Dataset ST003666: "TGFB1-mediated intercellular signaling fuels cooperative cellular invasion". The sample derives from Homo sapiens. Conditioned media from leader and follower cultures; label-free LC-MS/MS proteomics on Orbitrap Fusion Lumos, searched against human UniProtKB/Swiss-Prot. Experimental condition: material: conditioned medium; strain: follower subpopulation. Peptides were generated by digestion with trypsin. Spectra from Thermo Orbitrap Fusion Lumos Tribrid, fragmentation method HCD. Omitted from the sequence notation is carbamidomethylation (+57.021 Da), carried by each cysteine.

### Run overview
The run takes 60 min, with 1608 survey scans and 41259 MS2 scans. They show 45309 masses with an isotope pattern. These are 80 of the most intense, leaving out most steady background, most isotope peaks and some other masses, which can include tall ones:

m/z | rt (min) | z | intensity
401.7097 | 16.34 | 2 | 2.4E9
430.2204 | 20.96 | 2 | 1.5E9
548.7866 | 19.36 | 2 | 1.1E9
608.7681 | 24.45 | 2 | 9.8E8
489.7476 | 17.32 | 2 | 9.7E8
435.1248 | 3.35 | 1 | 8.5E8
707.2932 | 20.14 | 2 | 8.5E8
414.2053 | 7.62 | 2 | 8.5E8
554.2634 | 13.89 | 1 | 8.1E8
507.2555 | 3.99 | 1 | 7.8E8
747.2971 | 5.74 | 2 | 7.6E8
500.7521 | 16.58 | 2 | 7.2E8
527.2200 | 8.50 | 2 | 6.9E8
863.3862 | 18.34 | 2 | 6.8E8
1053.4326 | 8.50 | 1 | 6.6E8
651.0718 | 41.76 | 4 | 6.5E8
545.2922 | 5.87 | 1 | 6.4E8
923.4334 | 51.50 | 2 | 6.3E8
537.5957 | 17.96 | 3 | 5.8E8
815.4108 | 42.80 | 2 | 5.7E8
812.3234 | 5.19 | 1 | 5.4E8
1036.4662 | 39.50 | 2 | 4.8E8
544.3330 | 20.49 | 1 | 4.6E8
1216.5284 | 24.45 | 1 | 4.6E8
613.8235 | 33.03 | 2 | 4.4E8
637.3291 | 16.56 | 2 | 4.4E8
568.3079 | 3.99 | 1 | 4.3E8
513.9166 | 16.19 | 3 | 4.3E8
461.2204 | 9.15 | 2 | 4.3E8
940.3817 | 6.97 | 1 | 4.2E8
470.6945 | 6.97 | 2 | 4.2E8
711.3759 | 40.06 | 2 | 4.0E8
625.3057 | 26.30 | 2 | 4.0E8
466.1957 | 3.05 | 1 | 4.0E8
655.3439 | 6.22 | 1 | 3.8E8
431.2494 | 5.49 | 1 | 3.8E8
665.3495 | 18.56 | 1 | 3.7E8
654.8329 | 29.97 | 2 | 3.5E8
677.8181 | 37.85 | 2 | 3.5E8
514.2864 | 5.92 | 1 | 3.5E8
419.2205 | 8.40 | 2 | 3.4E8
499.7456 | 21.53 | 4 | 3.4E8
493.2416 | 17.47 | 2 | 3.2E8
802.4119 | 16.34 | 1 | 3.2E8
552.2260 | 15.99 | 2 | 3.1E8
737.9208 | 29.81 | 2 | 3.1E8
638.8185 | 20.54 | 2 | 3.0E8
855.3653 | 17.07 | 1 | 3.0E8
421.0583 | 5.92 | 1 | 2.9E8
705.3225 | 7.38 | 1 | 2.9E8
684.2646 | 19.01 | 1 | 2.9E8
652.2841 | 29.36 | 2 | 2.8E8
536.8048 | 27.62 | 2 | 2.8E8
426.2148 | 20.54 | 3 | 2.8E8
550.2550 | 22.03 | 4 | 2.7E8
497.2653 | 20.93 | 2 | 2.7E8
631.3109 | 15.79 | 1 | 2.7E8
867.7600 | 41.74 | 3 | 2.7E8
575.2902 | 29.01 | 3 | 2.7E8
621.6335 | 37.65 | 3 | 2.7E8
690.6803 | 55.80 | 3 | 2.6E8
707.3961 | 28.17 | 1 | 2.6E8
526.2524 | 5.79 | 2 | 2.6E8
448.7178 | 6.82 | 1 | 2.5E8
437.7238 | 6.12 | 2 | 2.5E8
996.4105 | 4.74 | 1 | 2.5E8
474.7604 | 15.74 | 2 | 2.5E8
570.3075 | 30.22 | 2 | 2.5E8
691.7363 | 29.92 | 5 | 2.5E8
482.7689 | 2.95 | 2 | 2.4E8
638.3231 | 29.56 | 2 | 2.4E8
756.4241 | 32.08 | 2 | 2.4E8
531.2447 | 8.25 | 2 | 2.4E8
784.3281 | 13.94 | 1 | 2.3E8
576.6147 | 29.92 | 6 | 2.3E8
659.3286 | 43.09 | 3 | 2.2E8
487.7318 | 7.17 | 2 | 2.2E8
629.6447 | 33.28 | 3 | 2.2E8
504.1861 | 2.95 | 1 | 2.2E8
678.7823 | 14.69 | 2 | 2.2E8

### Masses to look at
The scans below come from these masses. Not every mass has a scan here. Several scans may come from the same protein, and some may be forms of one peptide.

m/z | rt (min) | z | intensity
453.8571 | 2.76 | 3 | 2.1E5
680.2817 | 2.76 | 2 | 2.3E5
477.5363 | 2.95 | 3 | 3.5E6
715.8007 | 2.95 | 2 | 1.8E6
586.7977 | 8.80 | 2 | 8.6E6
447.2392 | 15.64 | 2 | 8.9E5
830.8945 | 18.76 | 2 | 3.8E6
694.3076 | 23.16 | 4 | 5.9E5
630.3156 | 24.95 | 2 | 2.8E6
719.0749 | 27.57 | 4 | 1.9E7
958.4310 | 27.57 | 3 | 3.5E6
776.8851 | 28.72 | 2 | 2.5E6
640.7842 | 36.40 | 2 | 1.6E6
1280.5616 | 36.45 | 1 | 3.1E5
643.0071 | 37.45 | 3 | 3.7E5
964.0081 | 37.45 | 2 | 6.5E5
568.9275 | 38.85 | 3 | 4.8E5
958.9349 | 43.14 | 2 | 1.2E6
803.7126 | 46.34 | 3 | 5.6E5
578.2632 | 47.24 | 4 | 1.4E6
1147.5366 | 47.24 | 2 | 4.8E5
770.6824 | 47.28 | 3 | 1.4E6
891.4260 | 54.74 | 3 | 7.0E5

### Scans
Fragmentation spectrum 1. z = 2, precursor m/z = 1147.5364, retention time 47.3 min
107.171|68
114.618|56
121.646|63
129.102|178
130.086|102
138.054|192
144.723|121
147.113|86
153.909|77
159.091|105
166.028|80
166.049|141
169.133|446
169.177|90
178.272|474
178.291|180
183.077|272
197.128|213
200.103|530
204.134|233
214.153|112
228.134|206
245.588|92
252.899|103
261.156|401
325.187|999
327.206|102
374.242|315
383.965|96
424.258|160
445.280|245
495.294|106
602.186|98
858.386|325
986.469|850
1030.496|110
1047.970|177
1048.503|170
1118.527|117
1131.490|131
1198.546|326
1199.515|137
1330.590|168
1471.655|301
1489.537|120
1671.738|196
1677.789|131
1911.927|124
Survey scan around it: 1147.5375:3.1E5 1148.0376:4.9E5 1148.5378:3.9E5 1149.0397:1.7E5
Assignment: AQPVQVAEGSEPDGFWEALGGK + a sodium ion in place of a proton (+21.982 Da) (site open)
Reliability: weak
Source protein: Gelsolin (GSN, P06396), if the peptide is right
Ions assigned: 129.102 y1-H2O; 130.086 y1-NH3; 147.113 y1; 159.091 imm W; 169.133 int. PV-CO; 183.077 b2-NH3; 197.128 int. PV; 200.103 b2; 204.134 y2; 228.134 int. VQ; 261.156 y3; 325.187 int. QPV; 374.242 y4; 424.258 int. PVQV; 445.280 y5; 495.294 int. PVQVA; 986.469 y9; 1047.970 y20++; 1198.546 y11; 1471.655 y14; 1671.738 y16

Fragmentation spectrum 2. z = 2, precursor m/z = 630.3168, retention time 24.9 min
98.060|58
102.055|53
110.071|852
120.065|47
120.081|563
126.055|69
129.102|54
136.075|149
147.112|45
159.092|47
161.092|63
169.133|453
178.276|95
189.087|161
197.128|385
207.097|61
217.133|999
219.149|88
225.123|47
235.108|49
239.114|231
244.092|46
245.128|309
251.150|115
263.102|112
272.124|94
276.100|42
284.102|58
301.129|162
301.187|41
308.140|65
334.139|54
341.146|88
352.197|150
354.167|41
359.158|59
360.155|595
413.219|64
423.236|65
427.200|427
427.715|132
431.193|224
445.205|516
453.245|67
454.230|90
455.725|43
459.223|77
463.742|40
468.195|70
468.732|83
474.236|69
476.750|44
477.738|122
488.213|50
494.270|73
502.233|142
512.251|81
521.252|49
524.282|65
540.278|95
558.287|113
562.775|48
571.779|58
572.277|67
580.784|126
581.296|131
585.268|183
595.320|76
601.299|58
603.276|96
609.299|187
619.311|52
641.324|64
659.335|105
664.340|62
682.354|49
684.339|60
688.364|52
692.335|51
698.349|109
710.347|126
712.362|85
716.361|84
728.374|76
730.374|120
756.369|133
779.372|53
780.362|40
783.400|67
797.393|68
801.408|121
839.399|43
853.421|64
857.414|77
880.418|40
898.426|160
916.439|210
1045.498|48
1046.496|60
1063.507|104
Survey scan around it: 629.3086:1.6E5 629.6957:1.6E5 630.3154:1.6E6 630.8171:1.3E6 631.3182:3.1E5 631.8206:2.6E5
Assignment: VPFDAATLHTST
Reliability: very strong
Source protein: Gelsolin (GSN, P06396)
Ions assigned: 102.055 y1-H2O; 110.071 imm H; 120.065 y1; 120.081 imm F; 169.133 a2; 189.087 y2-H2O; 197.128 b2; 207.097 y2; 217.133 int. PF-CO; 235.108 int. FD-CO; 239.114 int. HT; 245.128 int. PF; 251.150 int. LH; 263.102 int. FD; 308.140 y3; 334.139 int. FDA; 352.197 int. TLH; 359.158 int. DAAT; 360.155 int. PFD; 423.236 int. ATLH; 431.193 int. PFDA; 445.205 y4; 453.245 int. TLHT; 459.223 b4; 476.750 b9++; 502.233 int. PFDAA; 512.251 b5-H2O; 540.278 y5-H2O; 558.287 y5; 571.779 y11-H2O++; 572.277 y11-H2O++ M+1; 580.784 y11++; 601.299 b6; 603.276 int. PFDAAT; 641.324 y6-H2O; 659.335 y6; 684.339 b7-H2O; 712.362 y7-H2O; 730.374 y7; 783.400 y8-H2O; 801.408 y8; 898.426 y9-H2O; 916.439 y9; 1045.498 y10-H2O; 1046.496 y10-H2O M+1; 1063.507 y10

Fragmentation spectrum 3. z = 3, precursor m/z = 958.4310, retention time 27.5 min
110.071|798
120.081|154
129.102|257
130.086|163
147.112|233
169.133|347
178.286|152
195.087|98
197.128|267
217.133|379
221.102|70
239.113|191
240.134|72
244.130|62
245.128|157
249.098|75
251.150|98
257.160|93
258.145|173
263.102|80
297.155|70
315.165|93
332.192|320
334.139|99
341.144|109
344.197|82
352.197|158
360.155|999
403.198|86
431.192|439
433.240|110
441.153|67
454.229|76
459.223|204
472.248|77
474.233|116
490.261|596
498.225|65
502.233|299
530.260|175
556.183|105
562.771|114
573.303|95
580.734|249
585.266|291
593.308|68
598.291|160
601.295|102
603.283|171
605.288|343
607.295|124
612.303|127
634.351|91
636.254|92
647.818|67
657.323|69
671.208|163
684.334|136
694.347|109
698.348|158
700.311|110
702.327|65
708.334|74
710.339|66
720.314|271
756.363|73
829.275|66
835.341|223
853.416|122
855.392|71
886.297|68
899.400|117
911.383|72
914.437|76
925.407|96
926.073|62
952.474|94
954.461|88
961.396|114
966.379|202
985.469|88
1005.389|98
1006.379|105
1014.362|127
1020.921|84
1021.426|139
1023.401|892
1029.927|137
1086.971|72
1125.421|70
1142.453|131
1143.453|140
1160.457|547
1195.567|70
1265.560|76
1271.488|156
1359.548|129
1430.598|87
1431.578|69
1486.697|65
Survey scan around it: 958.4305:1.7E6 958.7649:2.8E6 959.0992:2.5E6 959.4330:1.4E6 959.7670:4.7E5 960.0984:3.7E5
Relative to scan 2, the neutral mass is about 1613.65 Da heavier. Shared peaks include scan 2's b2, b4 and b6.
Assignment: VPFDAATLHTSTAMAAQHGMDDDGTGQK
Reliability: very strong
Source protein: Gelsolin (GSN, P06396)
Ions assigned: 110.071 imm H; 120.081 imm F; 129.102 y1-H2O; 130.086 y1-NH3; 147.112 y1; 169.133 a2; 195.087 int. HG; 197.128 b2; 217.133 int. PF-CO; 221.102 int. HT-H2O; 239.113 int. HT; 244.130 int. AAT; 245.128 int. PF; 251.150 int. LH; 257.160 y2-H2O; 258.145 y2-NH3; 263.102 int. FD; 315.165 y3-NH3; 332.192 y3; 334.139 int. FDA; 344.197 b3; 352.197 int. TLH; 360.155 int. PFD; 431.192 int. PFDA; 433.240 y4; 441.153 int. HGMD; 459.223 b4; 472.248 y5-H2O; 490.261 y5; 530.260 b5; 573.303 a6; 580.734 y11++; 601.295 b6; 605.288 y6; 612.303 b12-H2O++; 636.254 y12-NH3++; 647.818 b13-H2O++; 684.334 b7-H2O; 720.314 y7; 835.341 y8; 925.407 y27+++; 952.474 b9; 954.461 b19++; 961.396 y19++; 966.379 y9; 1005.389 y10-H2O; 1006.379 y10-NH3; 1020.921 y20-H2O++; 1021.426 y20-NH3++; 1023.401 y10; 1029.927 y20++; 1142.453 y11-H2O; 1143.453 y11-H2O M+1; 1160.457 y11; 1265.560 y25++; 1271.488 y12-NH3; 1359.548 y13; 1430.598 y14

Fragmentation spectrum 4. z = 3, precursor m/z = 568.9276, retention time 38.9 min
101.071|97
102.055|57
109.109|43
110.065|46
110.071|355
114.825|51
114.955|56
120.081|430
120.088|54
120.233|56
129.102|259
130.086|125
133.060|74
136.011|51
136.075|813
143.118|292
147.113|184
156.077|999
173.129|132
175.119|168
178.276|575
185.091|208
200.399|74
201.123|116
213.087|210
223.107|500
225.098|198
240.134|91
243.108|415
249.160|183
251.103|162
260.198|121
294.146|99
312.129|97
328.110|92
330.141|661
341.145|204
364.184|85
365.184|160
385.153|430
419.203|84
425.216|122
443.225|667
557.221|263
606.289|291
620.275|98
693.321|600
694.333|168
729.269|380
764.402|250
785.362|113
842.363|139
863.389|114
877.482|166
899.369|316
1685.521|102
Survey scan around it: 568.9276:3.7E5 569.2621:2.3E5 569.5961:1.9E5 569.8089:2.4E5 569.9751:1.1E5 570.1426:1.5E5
Assignment: DPDQTDGLGLSYLSSH
Reliability: very strong
Source protein: Gelsolin (GSN, P06396)
Ions assigned: 101.071 imm Q; 110.071 imm H; 136.075 imm Y; 156.077 y1; 173.129 int. LS-CO; 185.091 a2; 201.123 int. LS; 213.087 b2; 223.107 int. SY-CO; 225.098 y2-H2O; 243.108 y2; 251.103 int. SY; 312.129 y3-H2O; 328.110 b3; 330.141 y3; 341.145 int. PDQ; 364.184 int. LSY; 425.216 y4-H2O; 443.225 y4; 557.221 b5; 606.289 y5; 693.321 y6; 729.269 b7; 899.369 b9

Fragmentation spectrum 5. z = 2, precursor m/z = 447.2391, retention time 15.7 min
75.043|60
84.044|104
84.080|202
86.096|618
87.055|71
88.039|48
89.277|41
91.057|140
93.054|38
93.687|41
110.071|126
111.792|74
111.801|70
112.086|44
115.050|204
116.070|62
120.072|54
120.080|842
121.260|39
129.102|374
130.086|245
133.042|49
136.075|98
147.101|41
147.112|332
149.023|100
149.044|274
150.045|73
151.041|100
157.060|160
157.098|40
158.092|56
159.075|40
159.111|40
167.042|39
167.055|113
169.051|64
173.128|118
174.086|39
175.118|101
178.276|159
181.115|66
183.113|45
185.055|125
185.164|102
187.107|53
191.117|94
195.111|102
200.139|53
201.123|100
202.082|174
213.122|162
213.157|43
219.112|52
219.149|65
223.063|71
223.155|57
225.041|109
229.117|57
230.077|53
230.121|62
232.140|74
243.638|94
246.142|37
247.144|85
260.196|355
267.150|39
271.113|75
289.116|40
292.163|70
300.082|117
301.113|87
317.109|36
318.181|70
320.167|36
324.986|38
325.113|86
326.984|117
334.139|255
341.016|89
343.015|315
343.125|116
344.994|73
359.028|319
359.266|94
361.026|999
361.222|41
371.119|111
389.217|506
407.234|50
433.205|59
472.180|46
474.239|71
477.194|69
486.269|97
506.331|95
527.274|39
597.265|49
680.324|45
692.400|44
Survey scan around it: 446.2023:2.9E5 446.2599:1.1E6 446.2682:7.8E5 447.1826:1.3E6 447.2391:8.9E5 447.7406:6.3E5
Assignment: SNDAFVLK
Reliability: very strong
Source protein: Gelsolin (GSN, P06396)
Ions assigned: 84.080 imm K-NH3; 86.096 imm L/I; 87.055 imm N; 88.039 imm D; 120.080 imm F; 129.102 y1-H2O; 130.086 y1-NH3; 147.112 y1; 174.086 a2; 185.055 b2-NH3; 202.082 b2; 260.196 y2; 289.116 a3; 300.082 b3-NH3; 301.113 int. NDA; 317.109 b3; 318.181 int. AFV; 334.139 int. DAF; 359.266 y3; 371.119 b4-NH3; 433.205 int. DAFV; 506.331 y4; 692.400 y6

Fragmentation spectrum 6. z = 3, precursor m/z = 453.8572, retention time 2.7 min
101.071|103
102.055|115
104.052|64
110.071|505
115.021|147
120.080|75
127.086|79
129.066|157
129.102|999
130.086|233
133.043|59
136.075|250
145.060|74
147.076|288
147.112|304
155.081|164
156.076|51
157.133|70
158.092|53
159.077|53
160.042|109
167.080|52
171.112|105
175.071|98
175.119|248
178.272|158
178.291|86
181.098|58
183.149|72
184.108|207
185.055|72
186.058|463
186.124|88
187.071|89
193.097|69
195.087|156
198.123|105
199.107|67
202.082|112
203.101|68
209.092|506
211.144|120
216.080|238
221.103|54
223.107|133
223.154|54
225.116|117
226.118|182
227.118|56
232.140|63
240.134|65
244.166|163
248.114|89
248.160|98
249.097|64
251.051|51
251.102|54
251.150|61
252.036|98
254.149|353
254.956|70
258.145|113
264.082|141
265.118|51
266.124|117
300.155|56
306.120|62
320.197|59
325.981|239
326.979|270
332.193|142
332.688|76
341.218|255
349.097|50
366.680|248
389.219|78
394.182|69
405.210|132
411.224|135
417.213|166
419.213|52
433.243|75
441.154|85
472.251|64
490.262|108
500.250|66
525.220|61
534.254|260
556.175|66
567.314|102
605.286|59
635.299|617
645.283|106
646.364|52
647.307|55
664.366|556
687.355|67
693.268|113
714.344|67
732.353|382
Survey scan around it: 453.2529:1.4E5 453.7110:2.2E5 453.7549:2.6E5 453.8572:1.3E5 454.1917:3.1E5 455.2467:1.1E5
Relative to scan 3, this peptide measures about 1513.72 Da lighter. Shared peaks include that scan's y1, y3, y4, y5 and y6.
Assignment: AQHGMDDDGTGQK
Reliability: strong
Source protein: Gelsolin (GSN, P06396)
Ions assigned: 101.071 imm Q; 104.052 imm M; 110.071 imm H; 129.102 y1-H2O; 130.086 y1-NH3; 147.112 y1; 258.145 y2-NH3; 332.193 y3; 394.182 b4; 433.243 y4; 472.251 y5-H2O; 490.262 y5; 525.220 b5; 605.286 y6

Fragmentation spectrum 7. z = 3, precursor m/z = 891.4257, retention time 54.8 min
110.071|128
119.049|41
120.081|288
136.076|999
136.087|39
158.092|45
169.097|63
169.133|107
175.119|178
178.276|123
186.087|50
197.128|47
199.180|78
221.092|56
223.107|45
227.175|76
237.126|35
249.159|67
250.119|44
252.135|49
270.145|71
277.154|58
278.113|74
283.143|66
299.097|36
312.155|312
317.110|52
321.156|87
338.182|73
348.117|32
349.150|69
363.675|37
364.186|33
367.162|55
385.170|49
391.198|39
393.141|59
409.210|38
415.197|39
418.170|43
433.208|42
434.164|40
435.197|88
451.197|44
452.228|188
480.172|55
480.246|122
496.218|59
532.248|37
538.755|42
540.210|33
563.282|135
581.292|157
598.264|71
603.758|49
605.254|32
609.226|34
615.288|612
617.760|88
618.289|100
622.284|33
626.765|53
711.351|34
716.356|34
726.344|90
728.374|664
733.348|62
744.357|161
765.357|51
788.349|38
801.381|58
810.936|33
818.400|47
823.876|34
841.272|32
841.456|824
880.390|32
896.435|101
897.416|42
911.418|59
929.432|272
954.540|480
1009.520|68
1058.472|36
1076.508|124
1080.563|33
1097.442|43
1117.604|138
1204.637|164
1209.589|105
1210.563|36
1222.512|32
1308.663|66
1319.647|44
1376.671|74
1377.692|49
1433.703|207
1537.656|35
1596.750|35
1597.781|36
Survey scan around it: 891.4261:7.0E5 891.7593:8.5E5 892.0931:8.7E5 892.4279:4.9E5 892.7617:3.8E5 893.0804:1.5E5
Assignment: PVDPATYGQFYGGDSYIILYNYR
Reliability: very strong
Source protein: Gelsolin (GSN, P06396)
Ions assigned: 120.081 imm F; 136.076 imm Y; 158.092 y1-NH3; 169.097 int. PA; 169.133 a2; 175.119 y1; 186.087 int. GQ; 197.128 b2; 199.180 int. II-CO; 221.092 int. YG; 227.175 int. II; 249.159 int. YI-CO; 250.119 int. YN-CO; 252.135 int. PAT-H2O; 270.145 int. PAT; 277.154 int. YI; 278.113 int. YN; 312.155 b3; 317.110 int. GGDS; 321.156 y2-NH3; 338.182 y2; 349.150 int. YGQ; 364.186 int. SYI; 385.170 int. DPAT; 391.198 b4-H2O; 393.141 int. YGGD; 409.210 b4; 433.208 int. PATY; 435.197 y3-NH3; 452.228 y3; 480.246 b5; 496.218 int. YGQF; 563.282 b6-H2O; 581.292 b6; 598.264 y4-NH3; 615.288 y4; 618.289 int. PATYGQ; 711.351 y5-NH3; 716.356 a7; 726.344 b7-H2O; 728.374 y5; 744.357 b7; 801.381 b8; 841.456 y6; 911.418 b9-H2O; 929.432 b9; 954.540 y7; 1076.508 b10; 1117.604 y8; 1204.637 y9; 1376.671 y11; 1433.703 y12; 1537.656 b15-H2O

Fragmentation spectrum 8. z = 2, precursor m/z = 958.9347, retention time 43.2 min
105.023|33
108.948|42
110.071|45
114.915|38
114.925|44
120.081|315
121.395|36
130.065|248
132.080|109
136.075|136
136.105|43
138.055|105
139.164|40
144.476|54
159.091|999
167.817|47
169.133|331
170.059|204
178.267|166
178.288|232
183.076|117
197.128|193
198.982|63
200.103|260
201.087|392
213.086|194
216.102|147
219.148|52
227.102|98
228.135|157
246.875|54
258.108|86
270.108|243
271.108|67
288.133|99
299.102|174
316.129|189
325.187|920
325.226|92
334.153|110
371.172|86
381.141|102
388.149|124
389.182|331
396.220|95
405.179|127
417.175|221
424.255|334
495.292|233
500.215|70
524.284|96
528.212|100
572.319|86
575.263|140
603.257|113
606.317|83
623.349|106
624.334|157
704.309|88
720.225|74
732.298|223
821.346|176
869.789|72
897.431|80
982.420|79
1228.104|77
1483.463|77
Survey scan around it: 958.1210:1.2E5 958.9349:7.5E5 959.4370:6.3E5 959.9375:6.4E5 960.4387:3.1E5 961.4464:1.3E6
Assignment: AQPVQVAEGSEPDGFWEA
Reliability: strong
Source protein: Gelsolin (GSN, P06396)
Ions assigned: 120.081 imm F; 159.091 imm W; 183.076 b2-NH3; 200.103 b2; 201.087 y2-H2O; 258.108 int. AEG; 270.108 int. PDG; 325.187 int. QPV; 396.220 b4; 405.179 y3; 417.175 int. PDGF; 424.255 int. PVQV; 495.292 int. PVQVA; 524.284 b5; 603.257 int. PDGFW; 606.317 b6-NH3; 623.349 b6; 624.334 int. PVQVAE; 732.298 int. PDGFWE; 821.346 y7

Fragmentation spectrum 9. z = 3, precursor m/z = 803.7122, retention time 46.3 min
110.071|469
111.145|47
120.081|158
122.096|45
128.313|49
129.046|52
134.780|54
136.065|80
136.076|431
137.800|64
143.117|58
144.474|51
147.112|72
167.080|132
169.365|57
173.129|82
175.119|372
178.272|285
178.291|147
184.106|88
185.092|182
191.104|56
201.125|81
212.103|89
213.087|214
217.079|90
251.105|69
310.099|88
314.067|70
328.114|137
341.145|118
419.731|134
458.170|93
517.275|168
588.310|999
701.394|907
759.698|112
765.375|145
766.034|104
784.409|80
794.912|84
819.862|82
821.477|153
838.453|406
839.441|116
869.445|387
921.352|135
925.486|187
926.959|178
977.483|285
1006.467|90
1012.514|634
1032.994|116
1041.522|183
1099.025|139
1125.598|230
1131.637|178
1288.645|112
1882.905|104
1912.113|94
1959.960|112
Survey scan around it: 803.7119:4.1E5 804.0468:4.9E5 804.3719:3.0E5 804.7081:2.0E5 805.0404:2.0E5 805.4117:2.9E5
Assignment: no reliable match

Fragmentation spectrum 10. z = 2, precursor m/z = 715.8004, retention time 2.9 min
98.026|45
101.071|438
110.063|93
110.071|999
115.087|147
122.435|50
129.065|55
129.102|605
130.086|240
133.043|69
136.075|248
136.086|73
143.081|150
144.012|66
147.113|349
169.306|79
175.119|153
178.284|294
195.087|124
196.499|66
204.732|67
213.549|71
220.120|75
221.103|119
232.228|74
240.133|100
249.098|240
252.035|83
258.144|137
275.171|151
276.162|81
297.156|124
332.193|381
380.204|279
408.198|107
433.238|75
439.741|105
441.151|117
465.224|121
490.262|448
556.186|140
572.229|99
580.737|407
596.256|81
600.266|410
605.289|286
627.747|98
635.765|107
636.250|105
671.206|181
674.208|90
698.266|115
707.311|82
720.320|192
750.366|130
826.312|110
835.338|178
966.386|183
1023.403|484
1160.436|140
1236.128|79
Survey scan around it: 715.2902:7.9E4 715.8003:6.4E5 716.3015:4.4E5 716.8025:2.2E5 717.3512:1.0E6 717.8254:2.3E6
Against scan 6, this peptide measures about 71.04 Da heavier. Recurring here: that scan's y1, y3, y4, y5 and y6. Moved by the same mass: that scan's b4 to 465.224 (b5 here), b5 to 596.256 (b6 here).
Assignment: AAQHGMDDDGTGQK
Reliability: very strong
Source protein: Gelsolin (GSN, P06396)
Ions assigned: 101.071 imm Q; 110.071 imm H; 115.087 a2; 129.102 y1-H2O; 130.086 y1-NH3; 143.081 b2; 147.113 y1; 195.087 int. HG; 258.144 y2-NH3; 275.171 y2; 332.193 y3; 380.204 a4; 408.198 b4; 433.238 y4; 441.151 int. HGMD; 465.224 b5; 490.262 y5; 572.229 y11-NH3++; 580.737 y11++; 596.256 b6; 605.289 y6; 635.765 y12-H2O++; 636.250 y12-NH3++; 720.320 y7; 826.312 b8; 835.338 y8; 966.386 y9; 1023.403 y10

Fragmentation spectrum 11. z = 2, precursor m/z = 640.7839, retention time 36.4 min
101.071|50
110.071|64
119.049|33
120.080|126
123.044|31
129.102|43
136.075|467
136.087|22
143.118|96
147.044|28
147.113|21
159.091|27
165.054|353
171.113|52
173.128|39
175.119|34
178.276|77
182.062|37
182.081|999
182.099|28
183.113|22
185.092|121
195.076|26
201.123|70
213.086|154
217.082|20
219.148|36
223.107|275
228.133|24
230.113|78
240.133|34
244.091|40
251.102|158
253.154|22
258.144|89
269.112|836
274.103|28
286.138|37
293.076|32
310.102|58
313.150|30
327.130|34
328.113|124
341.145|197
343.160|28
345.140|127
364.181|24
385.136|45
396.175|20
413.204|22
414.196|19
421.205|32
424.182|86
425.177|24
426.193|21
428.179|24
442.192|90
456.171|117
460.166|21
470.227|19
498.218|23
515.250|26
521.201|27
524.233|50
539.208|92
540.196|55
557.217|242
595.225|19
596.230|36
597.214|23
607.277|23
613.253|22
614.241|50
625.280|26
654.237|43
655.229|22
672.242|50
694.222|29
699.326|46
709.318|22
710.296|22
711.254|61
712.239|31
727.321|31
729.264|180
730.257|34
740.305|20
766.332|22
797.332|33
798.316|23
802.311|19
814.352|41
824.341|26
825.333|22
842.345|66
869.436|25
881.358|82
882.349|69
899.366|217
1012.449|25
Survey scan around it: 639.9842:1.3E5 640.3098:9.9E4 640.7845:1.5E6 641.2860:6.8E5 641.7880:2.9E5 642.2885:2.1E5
Against scan 4, the neutral mass is about 424.21 Da lighter. Shared peaks include scan 4's b2, b3, b5, b7 and b9. Moved by the same mass: that scan's y5 to 182.081 (y1 here), y6 to 269.112 (y2 here).
Assignment: DPDQTDGLGLSY
Reliability: very strong
Source protein: Gelsolin (GSN, P06396)
Ions assigned: 101.071 imm Q; 136.075 imm Y; 143.118 int. GL-CO; 171.113 int. GL; 173.128 int. LS-CO; 182.081 y1; 183.113 int. LS-H2O; 185.092 a2; 195.076 b2-H2O; 201.123 int. LS; 213.086 b2; 217.082 int. TD; 228.133 int. GLG; 230.113 int. QT; 240.133 int. GLS-H2O; 244.091 int. DQ; 251.102 y2-H2O; 258.144 int. GLS; 269.112 y2; 274.103 int. TDG; 286.138 int. DGL; 310.102 b3-H2O; 327.130 int. DQT-H2O; 328.113 b3; 341.145 int. PDQ; 343.160 int. DGLG; 345.140 int. DQT; 364.181 y3-H2O; 421.205 y4-H2O; 442.192 int. PDQT; 456.171 b4; 460.166 int. DQTD; 539.208 b5-H2O; 540.196 b5-NH3; 557.217 b5; 614.241 int. PDQTDG; 654.237 b6-H2O; 672.242 b6; 711.254 b7-H2O; 712.239 b7-NH3; 729.264 b7; 814.352 a8; 824.341 b8-H2O; 825.333 b8-NH3; 842.345 b8; 881.358 b9-H2O; 882.349 b9-NH3; 899.366 b9; 1012.449 b10

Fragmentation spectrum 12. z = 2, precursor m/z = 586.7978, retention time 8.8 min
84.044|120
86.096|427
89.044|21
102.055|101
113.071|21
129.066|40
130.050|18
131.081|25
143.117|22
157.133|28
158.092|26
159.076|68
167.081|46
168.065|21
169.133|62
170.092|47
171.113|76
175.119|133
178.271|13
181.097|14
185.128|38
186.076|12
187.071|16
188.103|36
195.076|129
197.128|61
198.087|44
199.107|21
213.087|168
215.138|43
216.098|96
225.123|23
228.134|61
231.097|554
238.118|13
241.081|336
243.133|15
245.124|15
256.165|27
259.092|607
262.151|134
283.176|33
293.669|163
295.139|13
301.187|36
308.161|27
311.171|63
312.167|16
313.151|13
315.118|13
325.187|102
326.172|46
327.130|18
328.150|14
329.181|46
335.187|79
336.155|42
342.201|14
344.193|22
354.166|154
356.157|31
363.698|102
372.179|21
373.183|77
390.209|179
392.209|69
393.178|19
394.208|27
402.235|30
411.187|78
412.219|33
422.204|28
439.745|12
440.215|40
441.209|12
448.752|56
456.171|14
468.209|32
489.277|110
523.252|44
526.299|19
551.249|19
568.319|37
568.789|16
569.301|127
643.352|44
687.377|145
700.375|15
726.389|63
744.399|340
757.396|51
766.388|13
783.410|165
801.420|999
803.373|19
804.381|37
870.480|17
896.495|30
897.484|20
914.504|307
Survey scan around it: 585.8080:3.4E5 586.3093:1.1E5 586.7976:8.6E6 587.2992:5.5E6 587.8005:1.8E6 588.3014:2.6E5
Assignment: EELGGTPVQSR
Reliability: very strong
Source protein: Gelsolin (GSN, P06396)
Ions assigned: 84.044 imm E-H2O; 86.096 imm L/I; 102.055 a1; 131.081 int. GT-CO; 143.117 int. LG-CO; 158.092 y1-NH3; 159.076 int. GT; 169.133 int. PV-CO; 171.113 int. LG; 175.119 y1; 181.097 int. TP-H2O; 188.103 int. QS-CO; 197.128 int. PV; 198.087 int. QS-H2O; 199.107 int. TP; 215.138 int. EL-CO; 216.098 int. QS; 225.123 int. EL-H2O; 228.134 int. VQ; 231.097 a2; 241.081 b2-H2O; 243.133 int. EL; 245.124 y2-NH3; 259.092 b2; 262.151 y2; 293.669 y5++; 313.151 int. GGTP; 325.187 int. PVQ; 329.181 int. LGGT; 335.187 y6-H2O++; 344.193 y6++; 354.166 b3-H2O; 363.698 y7-H2O++; 372.179 b3; 373.183 y3-NH3; 390.209 y3; 392.209 y8-H2O++; 411.187 b4-H2O; 412.219 int. PVQS; 448.752 y9-H2O++; 468.209 b5-H2O; 489.277 y4; 568.319 y5-H2O; 569.301 y5-NH3; 687.377 y6; 726.389 y7-H2O; 744.399 y7; 783.410 y8-H2O; 801.420 y8; 896.495 y9-H2O; 897.484 y9-NH3; 914.504 y9

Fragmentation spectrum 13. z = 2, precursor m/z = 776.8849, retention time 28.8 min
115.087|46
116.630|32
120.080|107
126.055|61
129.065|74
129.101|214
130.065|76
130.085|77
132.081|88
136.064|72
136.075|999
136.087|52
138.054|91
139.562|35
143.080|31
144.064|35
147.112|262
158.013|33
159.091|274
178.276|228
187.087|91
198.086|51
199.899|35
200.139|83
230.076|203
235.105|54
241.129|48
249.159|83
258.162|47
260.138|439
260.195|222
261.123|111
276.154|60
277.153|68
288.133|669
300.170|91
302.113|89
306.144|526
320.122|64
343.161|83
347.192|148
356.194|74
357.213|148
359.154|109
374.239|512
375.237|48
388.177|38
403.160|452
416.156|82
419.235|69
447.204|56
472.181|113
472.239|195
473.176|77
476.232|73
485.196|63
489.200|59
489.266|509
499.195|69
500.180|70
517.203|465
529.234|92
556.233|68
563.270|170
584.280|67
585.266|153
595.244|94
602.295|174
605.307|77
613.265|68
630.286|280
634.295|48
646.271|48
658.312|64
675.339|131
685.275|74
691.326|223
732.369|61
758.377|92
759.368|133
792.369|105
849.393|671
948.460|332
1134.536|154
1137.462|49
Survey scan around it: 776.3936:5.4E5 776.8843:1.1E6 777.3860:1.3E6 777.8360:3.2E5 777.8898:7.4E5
Assignment: AAYLWVGTGASEAEK
Reliability: very strong
Source protein: Gelsolin (GSN, P06396)
Ions assigned: 115.087 a2; 129.101 y1-H2O; 130.085 y1-NH3; 136.075 imm Y; 143.080 b2; 147.112 y1; 159.091 imm W; 276.154 y2; 288.133 b3-H2O; 306.144 b3; 347.192 y3; 359.154 int. ASEA; 388.177 y8-NH3++; 419.235 b4; 476.232 y4; 563.270 y5; 605.307 b5; 634.295 y6; 691.326 y7; 732.369 y14-H2O++; 792.369 y8; 849.393 y9; 948.460 y10; 1134.536 y11

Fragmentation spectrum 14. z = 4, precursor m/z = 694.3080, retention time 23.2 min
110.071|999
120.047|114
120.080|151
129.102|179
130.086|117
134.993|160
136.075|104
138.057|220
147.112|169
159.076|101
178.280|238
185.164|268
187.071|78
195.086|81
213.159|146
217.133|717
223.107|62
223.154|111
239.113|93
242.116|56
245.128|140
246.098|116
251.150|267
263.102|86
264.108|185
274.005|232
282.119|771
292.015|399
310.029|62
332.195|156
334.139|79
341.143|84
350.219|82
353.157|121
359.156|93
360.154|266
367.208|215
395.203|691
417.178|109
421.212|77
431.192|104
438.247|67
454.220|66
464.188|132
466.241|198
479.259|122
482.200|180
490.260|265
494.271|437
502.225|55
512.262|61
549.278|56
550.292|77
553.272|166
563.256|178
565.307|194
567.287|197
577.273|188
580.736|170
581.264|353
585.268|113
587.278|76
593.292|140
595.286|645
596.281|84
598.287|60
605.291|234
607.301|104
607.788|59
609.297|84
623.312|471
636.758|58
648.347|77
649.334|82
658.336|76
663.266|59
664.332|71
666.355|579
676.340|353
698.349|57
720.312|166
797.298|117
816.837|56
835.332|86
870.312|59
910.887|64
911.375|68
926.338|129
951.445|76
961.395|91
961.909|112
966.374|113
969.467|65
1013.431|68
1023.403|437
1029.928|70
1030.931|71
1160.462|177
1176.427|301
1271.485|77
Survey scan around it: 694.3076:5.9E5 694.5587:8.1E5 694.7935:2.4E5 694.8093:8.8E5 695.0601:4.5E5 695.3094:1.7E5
Against scan 3, the neutral mass is about 99.07 Da lighter. The peaks in common include that scan's y7, y8, y9, y10, y11, y11++, y19++ and y20++. Shifted by that mass: that scan's b3 to 245.128 (b2 here), b4 to 360.154 (b3 here), b5 to 431.192 (b4 here), b6 to 502.225 (b5 here).
Assignment: PFDAATLHTSTAMAAQHGMDDDGTGQK
Reliability: very strong
Source protein: Gelsolin (GSN, P06396)
Ions assigned: 110.071 imm H; 120.080 imm F; 129.102 y1-H2O; 130.086 y1-NH3; 147.112 y1; 217.133 a2; 245.128 b2; 332.195 y3; 334.139 int. FDA; 359.156 int. DAAT; 360.154 b3; 431.192 b4; 490.260 y5; 502.225 b5; 580.736 y11++; 585.268 b6-H2O; 587.278 y6-H2O; 598.287 b12-H2O++; 605.291 y6; 607.301 b12++; 698.349 b7-H2O; 720.312 y7; 816.837 y16++; 835.332 y8; 910.887 y18++; 961.395 y19++; 966.374 y9; 1023.403 y10; 1029.928 y20++; 1160.462 y11; 1271.485 y12-NH3

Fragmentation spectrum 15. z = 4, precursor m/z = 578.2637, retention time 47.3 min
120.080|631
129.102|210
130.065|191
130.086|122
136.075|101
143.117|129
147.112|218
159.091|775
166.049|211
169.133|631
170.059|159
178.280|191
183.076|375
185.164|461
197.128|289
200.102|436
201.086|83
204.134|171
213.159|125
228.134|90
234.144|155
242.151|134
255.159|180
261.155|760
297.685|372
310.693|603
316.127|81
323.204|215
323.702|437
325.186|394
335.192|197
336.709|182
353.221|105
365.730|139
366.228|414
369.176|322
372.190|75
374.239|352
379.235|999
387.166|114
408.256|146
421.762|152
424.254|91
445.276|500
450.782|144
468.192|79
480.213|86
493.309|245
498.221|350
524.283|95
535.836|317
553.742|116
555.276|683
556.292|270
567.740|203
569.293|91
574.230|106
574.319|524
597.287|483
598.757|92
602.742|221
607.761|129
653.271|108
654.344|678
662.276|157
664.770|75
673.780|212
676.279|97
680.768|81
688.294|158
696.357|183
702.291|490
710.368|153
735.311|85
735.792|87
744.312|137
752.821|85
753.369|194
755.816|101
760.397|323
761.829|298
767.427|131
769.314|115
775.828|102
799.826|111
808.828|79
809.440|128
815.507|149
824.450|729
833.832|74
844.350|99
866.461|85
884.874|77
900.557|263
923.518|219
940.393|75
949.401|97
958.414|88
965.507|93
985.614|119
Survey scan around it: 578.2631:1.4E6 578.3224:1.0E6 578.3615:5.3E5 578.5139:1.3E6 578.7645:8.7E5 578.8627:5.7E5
Assignment: AQPVQVAEGSEPDGFWEALGGK + a calcium ion in place of two protons (+37.947 Da) (site open)
Reliability: strong
Source protein: Gelsolin (GSN, P06396)
Ions assigned: 120.080 imm F; 129.102 y1-H2O; 130.086 y1-NH3; 147.112 y1; 159.091 imm W; 183.076 b2-NH3; 200.102 b2; 204.134 y2; 228.134 int. LGG; 242.151 int. ALG; 261.155 y3; 325.186 int. QPV; 372.190 y7-NH3++; 374.239 y4; 387.166 int. WEA; 424.254 int. PVQV; 445.276 y5; 524.283 b5; 574.319 y6; 598.757 y11-H2O++; 607.761 y11++; 735.311 y14-H2O++; 735.792 y14-NH3++; 744.312 y14++; 760.397 y7; 799.826 y15-H2O++; 808.828 y15++; 844.350 y16++; 884.874 y17-H2O++; 949.401 y18-NH3++

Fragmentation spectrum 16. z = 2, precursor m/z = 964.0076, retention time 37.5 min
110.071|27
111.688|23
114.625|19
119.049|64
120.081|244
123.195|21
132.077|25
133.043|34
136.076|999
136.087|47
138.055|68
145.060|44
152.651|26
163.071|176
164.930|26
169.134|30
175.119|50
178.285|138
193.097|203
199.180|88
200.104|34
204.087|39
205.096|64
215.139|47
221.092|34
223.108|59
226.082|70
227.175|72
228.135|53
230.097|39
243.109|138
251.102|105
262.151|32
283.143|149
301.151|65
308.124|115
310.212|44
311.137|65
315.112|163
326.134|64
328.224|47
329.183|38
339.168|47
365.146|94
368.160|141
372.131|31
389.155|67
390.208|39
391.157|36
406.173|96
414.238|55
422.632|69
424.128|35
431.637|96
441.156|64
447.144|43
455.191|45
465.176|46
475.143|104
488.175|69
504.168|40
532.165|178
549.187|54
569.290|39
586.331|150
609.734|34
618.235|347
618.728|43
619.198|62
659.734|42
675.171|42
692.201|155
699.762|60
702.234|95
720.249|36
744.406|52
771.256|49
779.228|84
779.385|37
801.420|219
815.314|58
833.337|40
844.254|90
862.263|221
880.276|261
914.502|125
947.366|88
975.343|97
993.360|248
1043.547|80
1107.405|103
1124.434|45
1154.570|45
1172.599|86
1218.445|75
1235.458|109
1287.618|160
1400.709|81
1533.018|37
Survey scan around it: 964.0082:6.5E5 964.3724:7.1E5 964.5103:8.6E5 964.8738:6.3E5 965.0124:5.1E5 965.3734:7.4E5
Against scan 12, the neutral mass is about 754.42 Da heavier. Shared peaks include that scan's y1, y2, y3, y7, y8 and y9.
Assignment: ILTAQLDEELGGTPVQSR
Reliability: very strong
Source protein: Gelsolin (GSN, P06396)
Ions assigned: 175.119 y1; 199.180 a2; 227.175 b2; 262.151 y2; 310.212 b3-H2O; 328.224 b3; 390.208 y3; 586.331 y5; 744.406 y7; 801.420 y8; 914.502 y9; 1043.547 y10; 1154.570 y11-H2O; 1172.599 y11; 1287.618 y12; 1400.709 y13

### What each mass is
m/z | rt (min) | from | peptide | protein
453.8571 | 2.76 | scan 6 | AQHGMDDDGTGQK | GSN
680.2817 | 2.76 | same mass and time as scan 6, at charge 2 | AQHGMDDDGTGQK | GSN
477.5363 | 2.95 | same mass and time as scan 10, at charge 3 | AAQHGMDDDGTGQK | GSN
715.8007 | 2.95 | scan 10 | AAQHGMDDDGTGQK | GSN
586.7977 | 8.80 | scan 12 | EELGGTPVQSR | GSN
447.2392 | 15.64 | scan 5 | SNDAFVLK | GSN
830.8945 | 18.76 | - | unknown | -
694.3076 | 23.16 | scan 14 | PFDAATLHTSTAMAAQHGMDDDGTGQK | GSN
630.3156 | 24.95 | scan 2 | VPFDAATLHTST | GSN
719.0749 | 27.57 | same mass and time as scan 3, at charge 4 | VPFDAATLHTSTAMAAQHGMDDDGTGQK | GSN
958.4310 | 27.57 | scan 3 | VPFDAATLHTSTAMAAQHGMDDDGTGQK | GSN
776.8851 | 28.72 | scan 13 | AAYLWVGTGASEAEK | GSN
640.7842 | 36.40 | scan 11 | DPDQTDGLGLSY | GSN
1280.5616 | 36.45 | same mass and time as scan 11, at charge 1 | DPDQTDGLGLSY | GSN
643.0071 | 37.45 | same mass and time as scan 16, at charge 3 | ILTAQLDEELGGTPVQSR | GSN
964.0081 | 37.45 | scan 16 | ILTAQLDEELGGTPVQSR | GSN
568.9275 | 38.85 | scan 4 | DPDQTDGLGLSYLSSH | GSN
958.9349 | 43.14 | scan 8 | AQPVQVAEGSEPDGFWEA | GSN
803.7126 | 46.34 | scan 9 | unknown | -
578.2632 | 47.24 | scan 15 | AQPVQVAEGSEPDGFWEALGGK with a calcium ion in place of two protons (+37.947 Da) (unlocalised) | GSN
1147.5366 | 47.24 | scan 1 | AQPVQVAEGSEPDGFWEALGGK and a sodium ion in place of a proton (+21.982 Da), position not fixed by the fragments (only a guess) | GSN, if the peptide is right
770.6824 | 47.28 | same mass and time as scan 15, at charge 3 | AQPVQVAEGSEPDGFWEALGGK + a calcium ion in place of two protons (+37.947 Da) (site open) | GSN
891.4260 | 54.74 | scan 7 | PVDPATYGQFYGGDSYIILYNYR | GSN

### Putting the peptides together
- Scans 2, 3, 4, 5, 6, 7, 8, 10, 11, 12, 13, 14, 15 and 16: 14 peptides of Gelsolin (GSN, P06396). These scans cover residues 398-413, 420-447, 459-481, 508-525, 590-597, 601-615 and 627-648 of its 782 residues. Scan 1 may belong here too.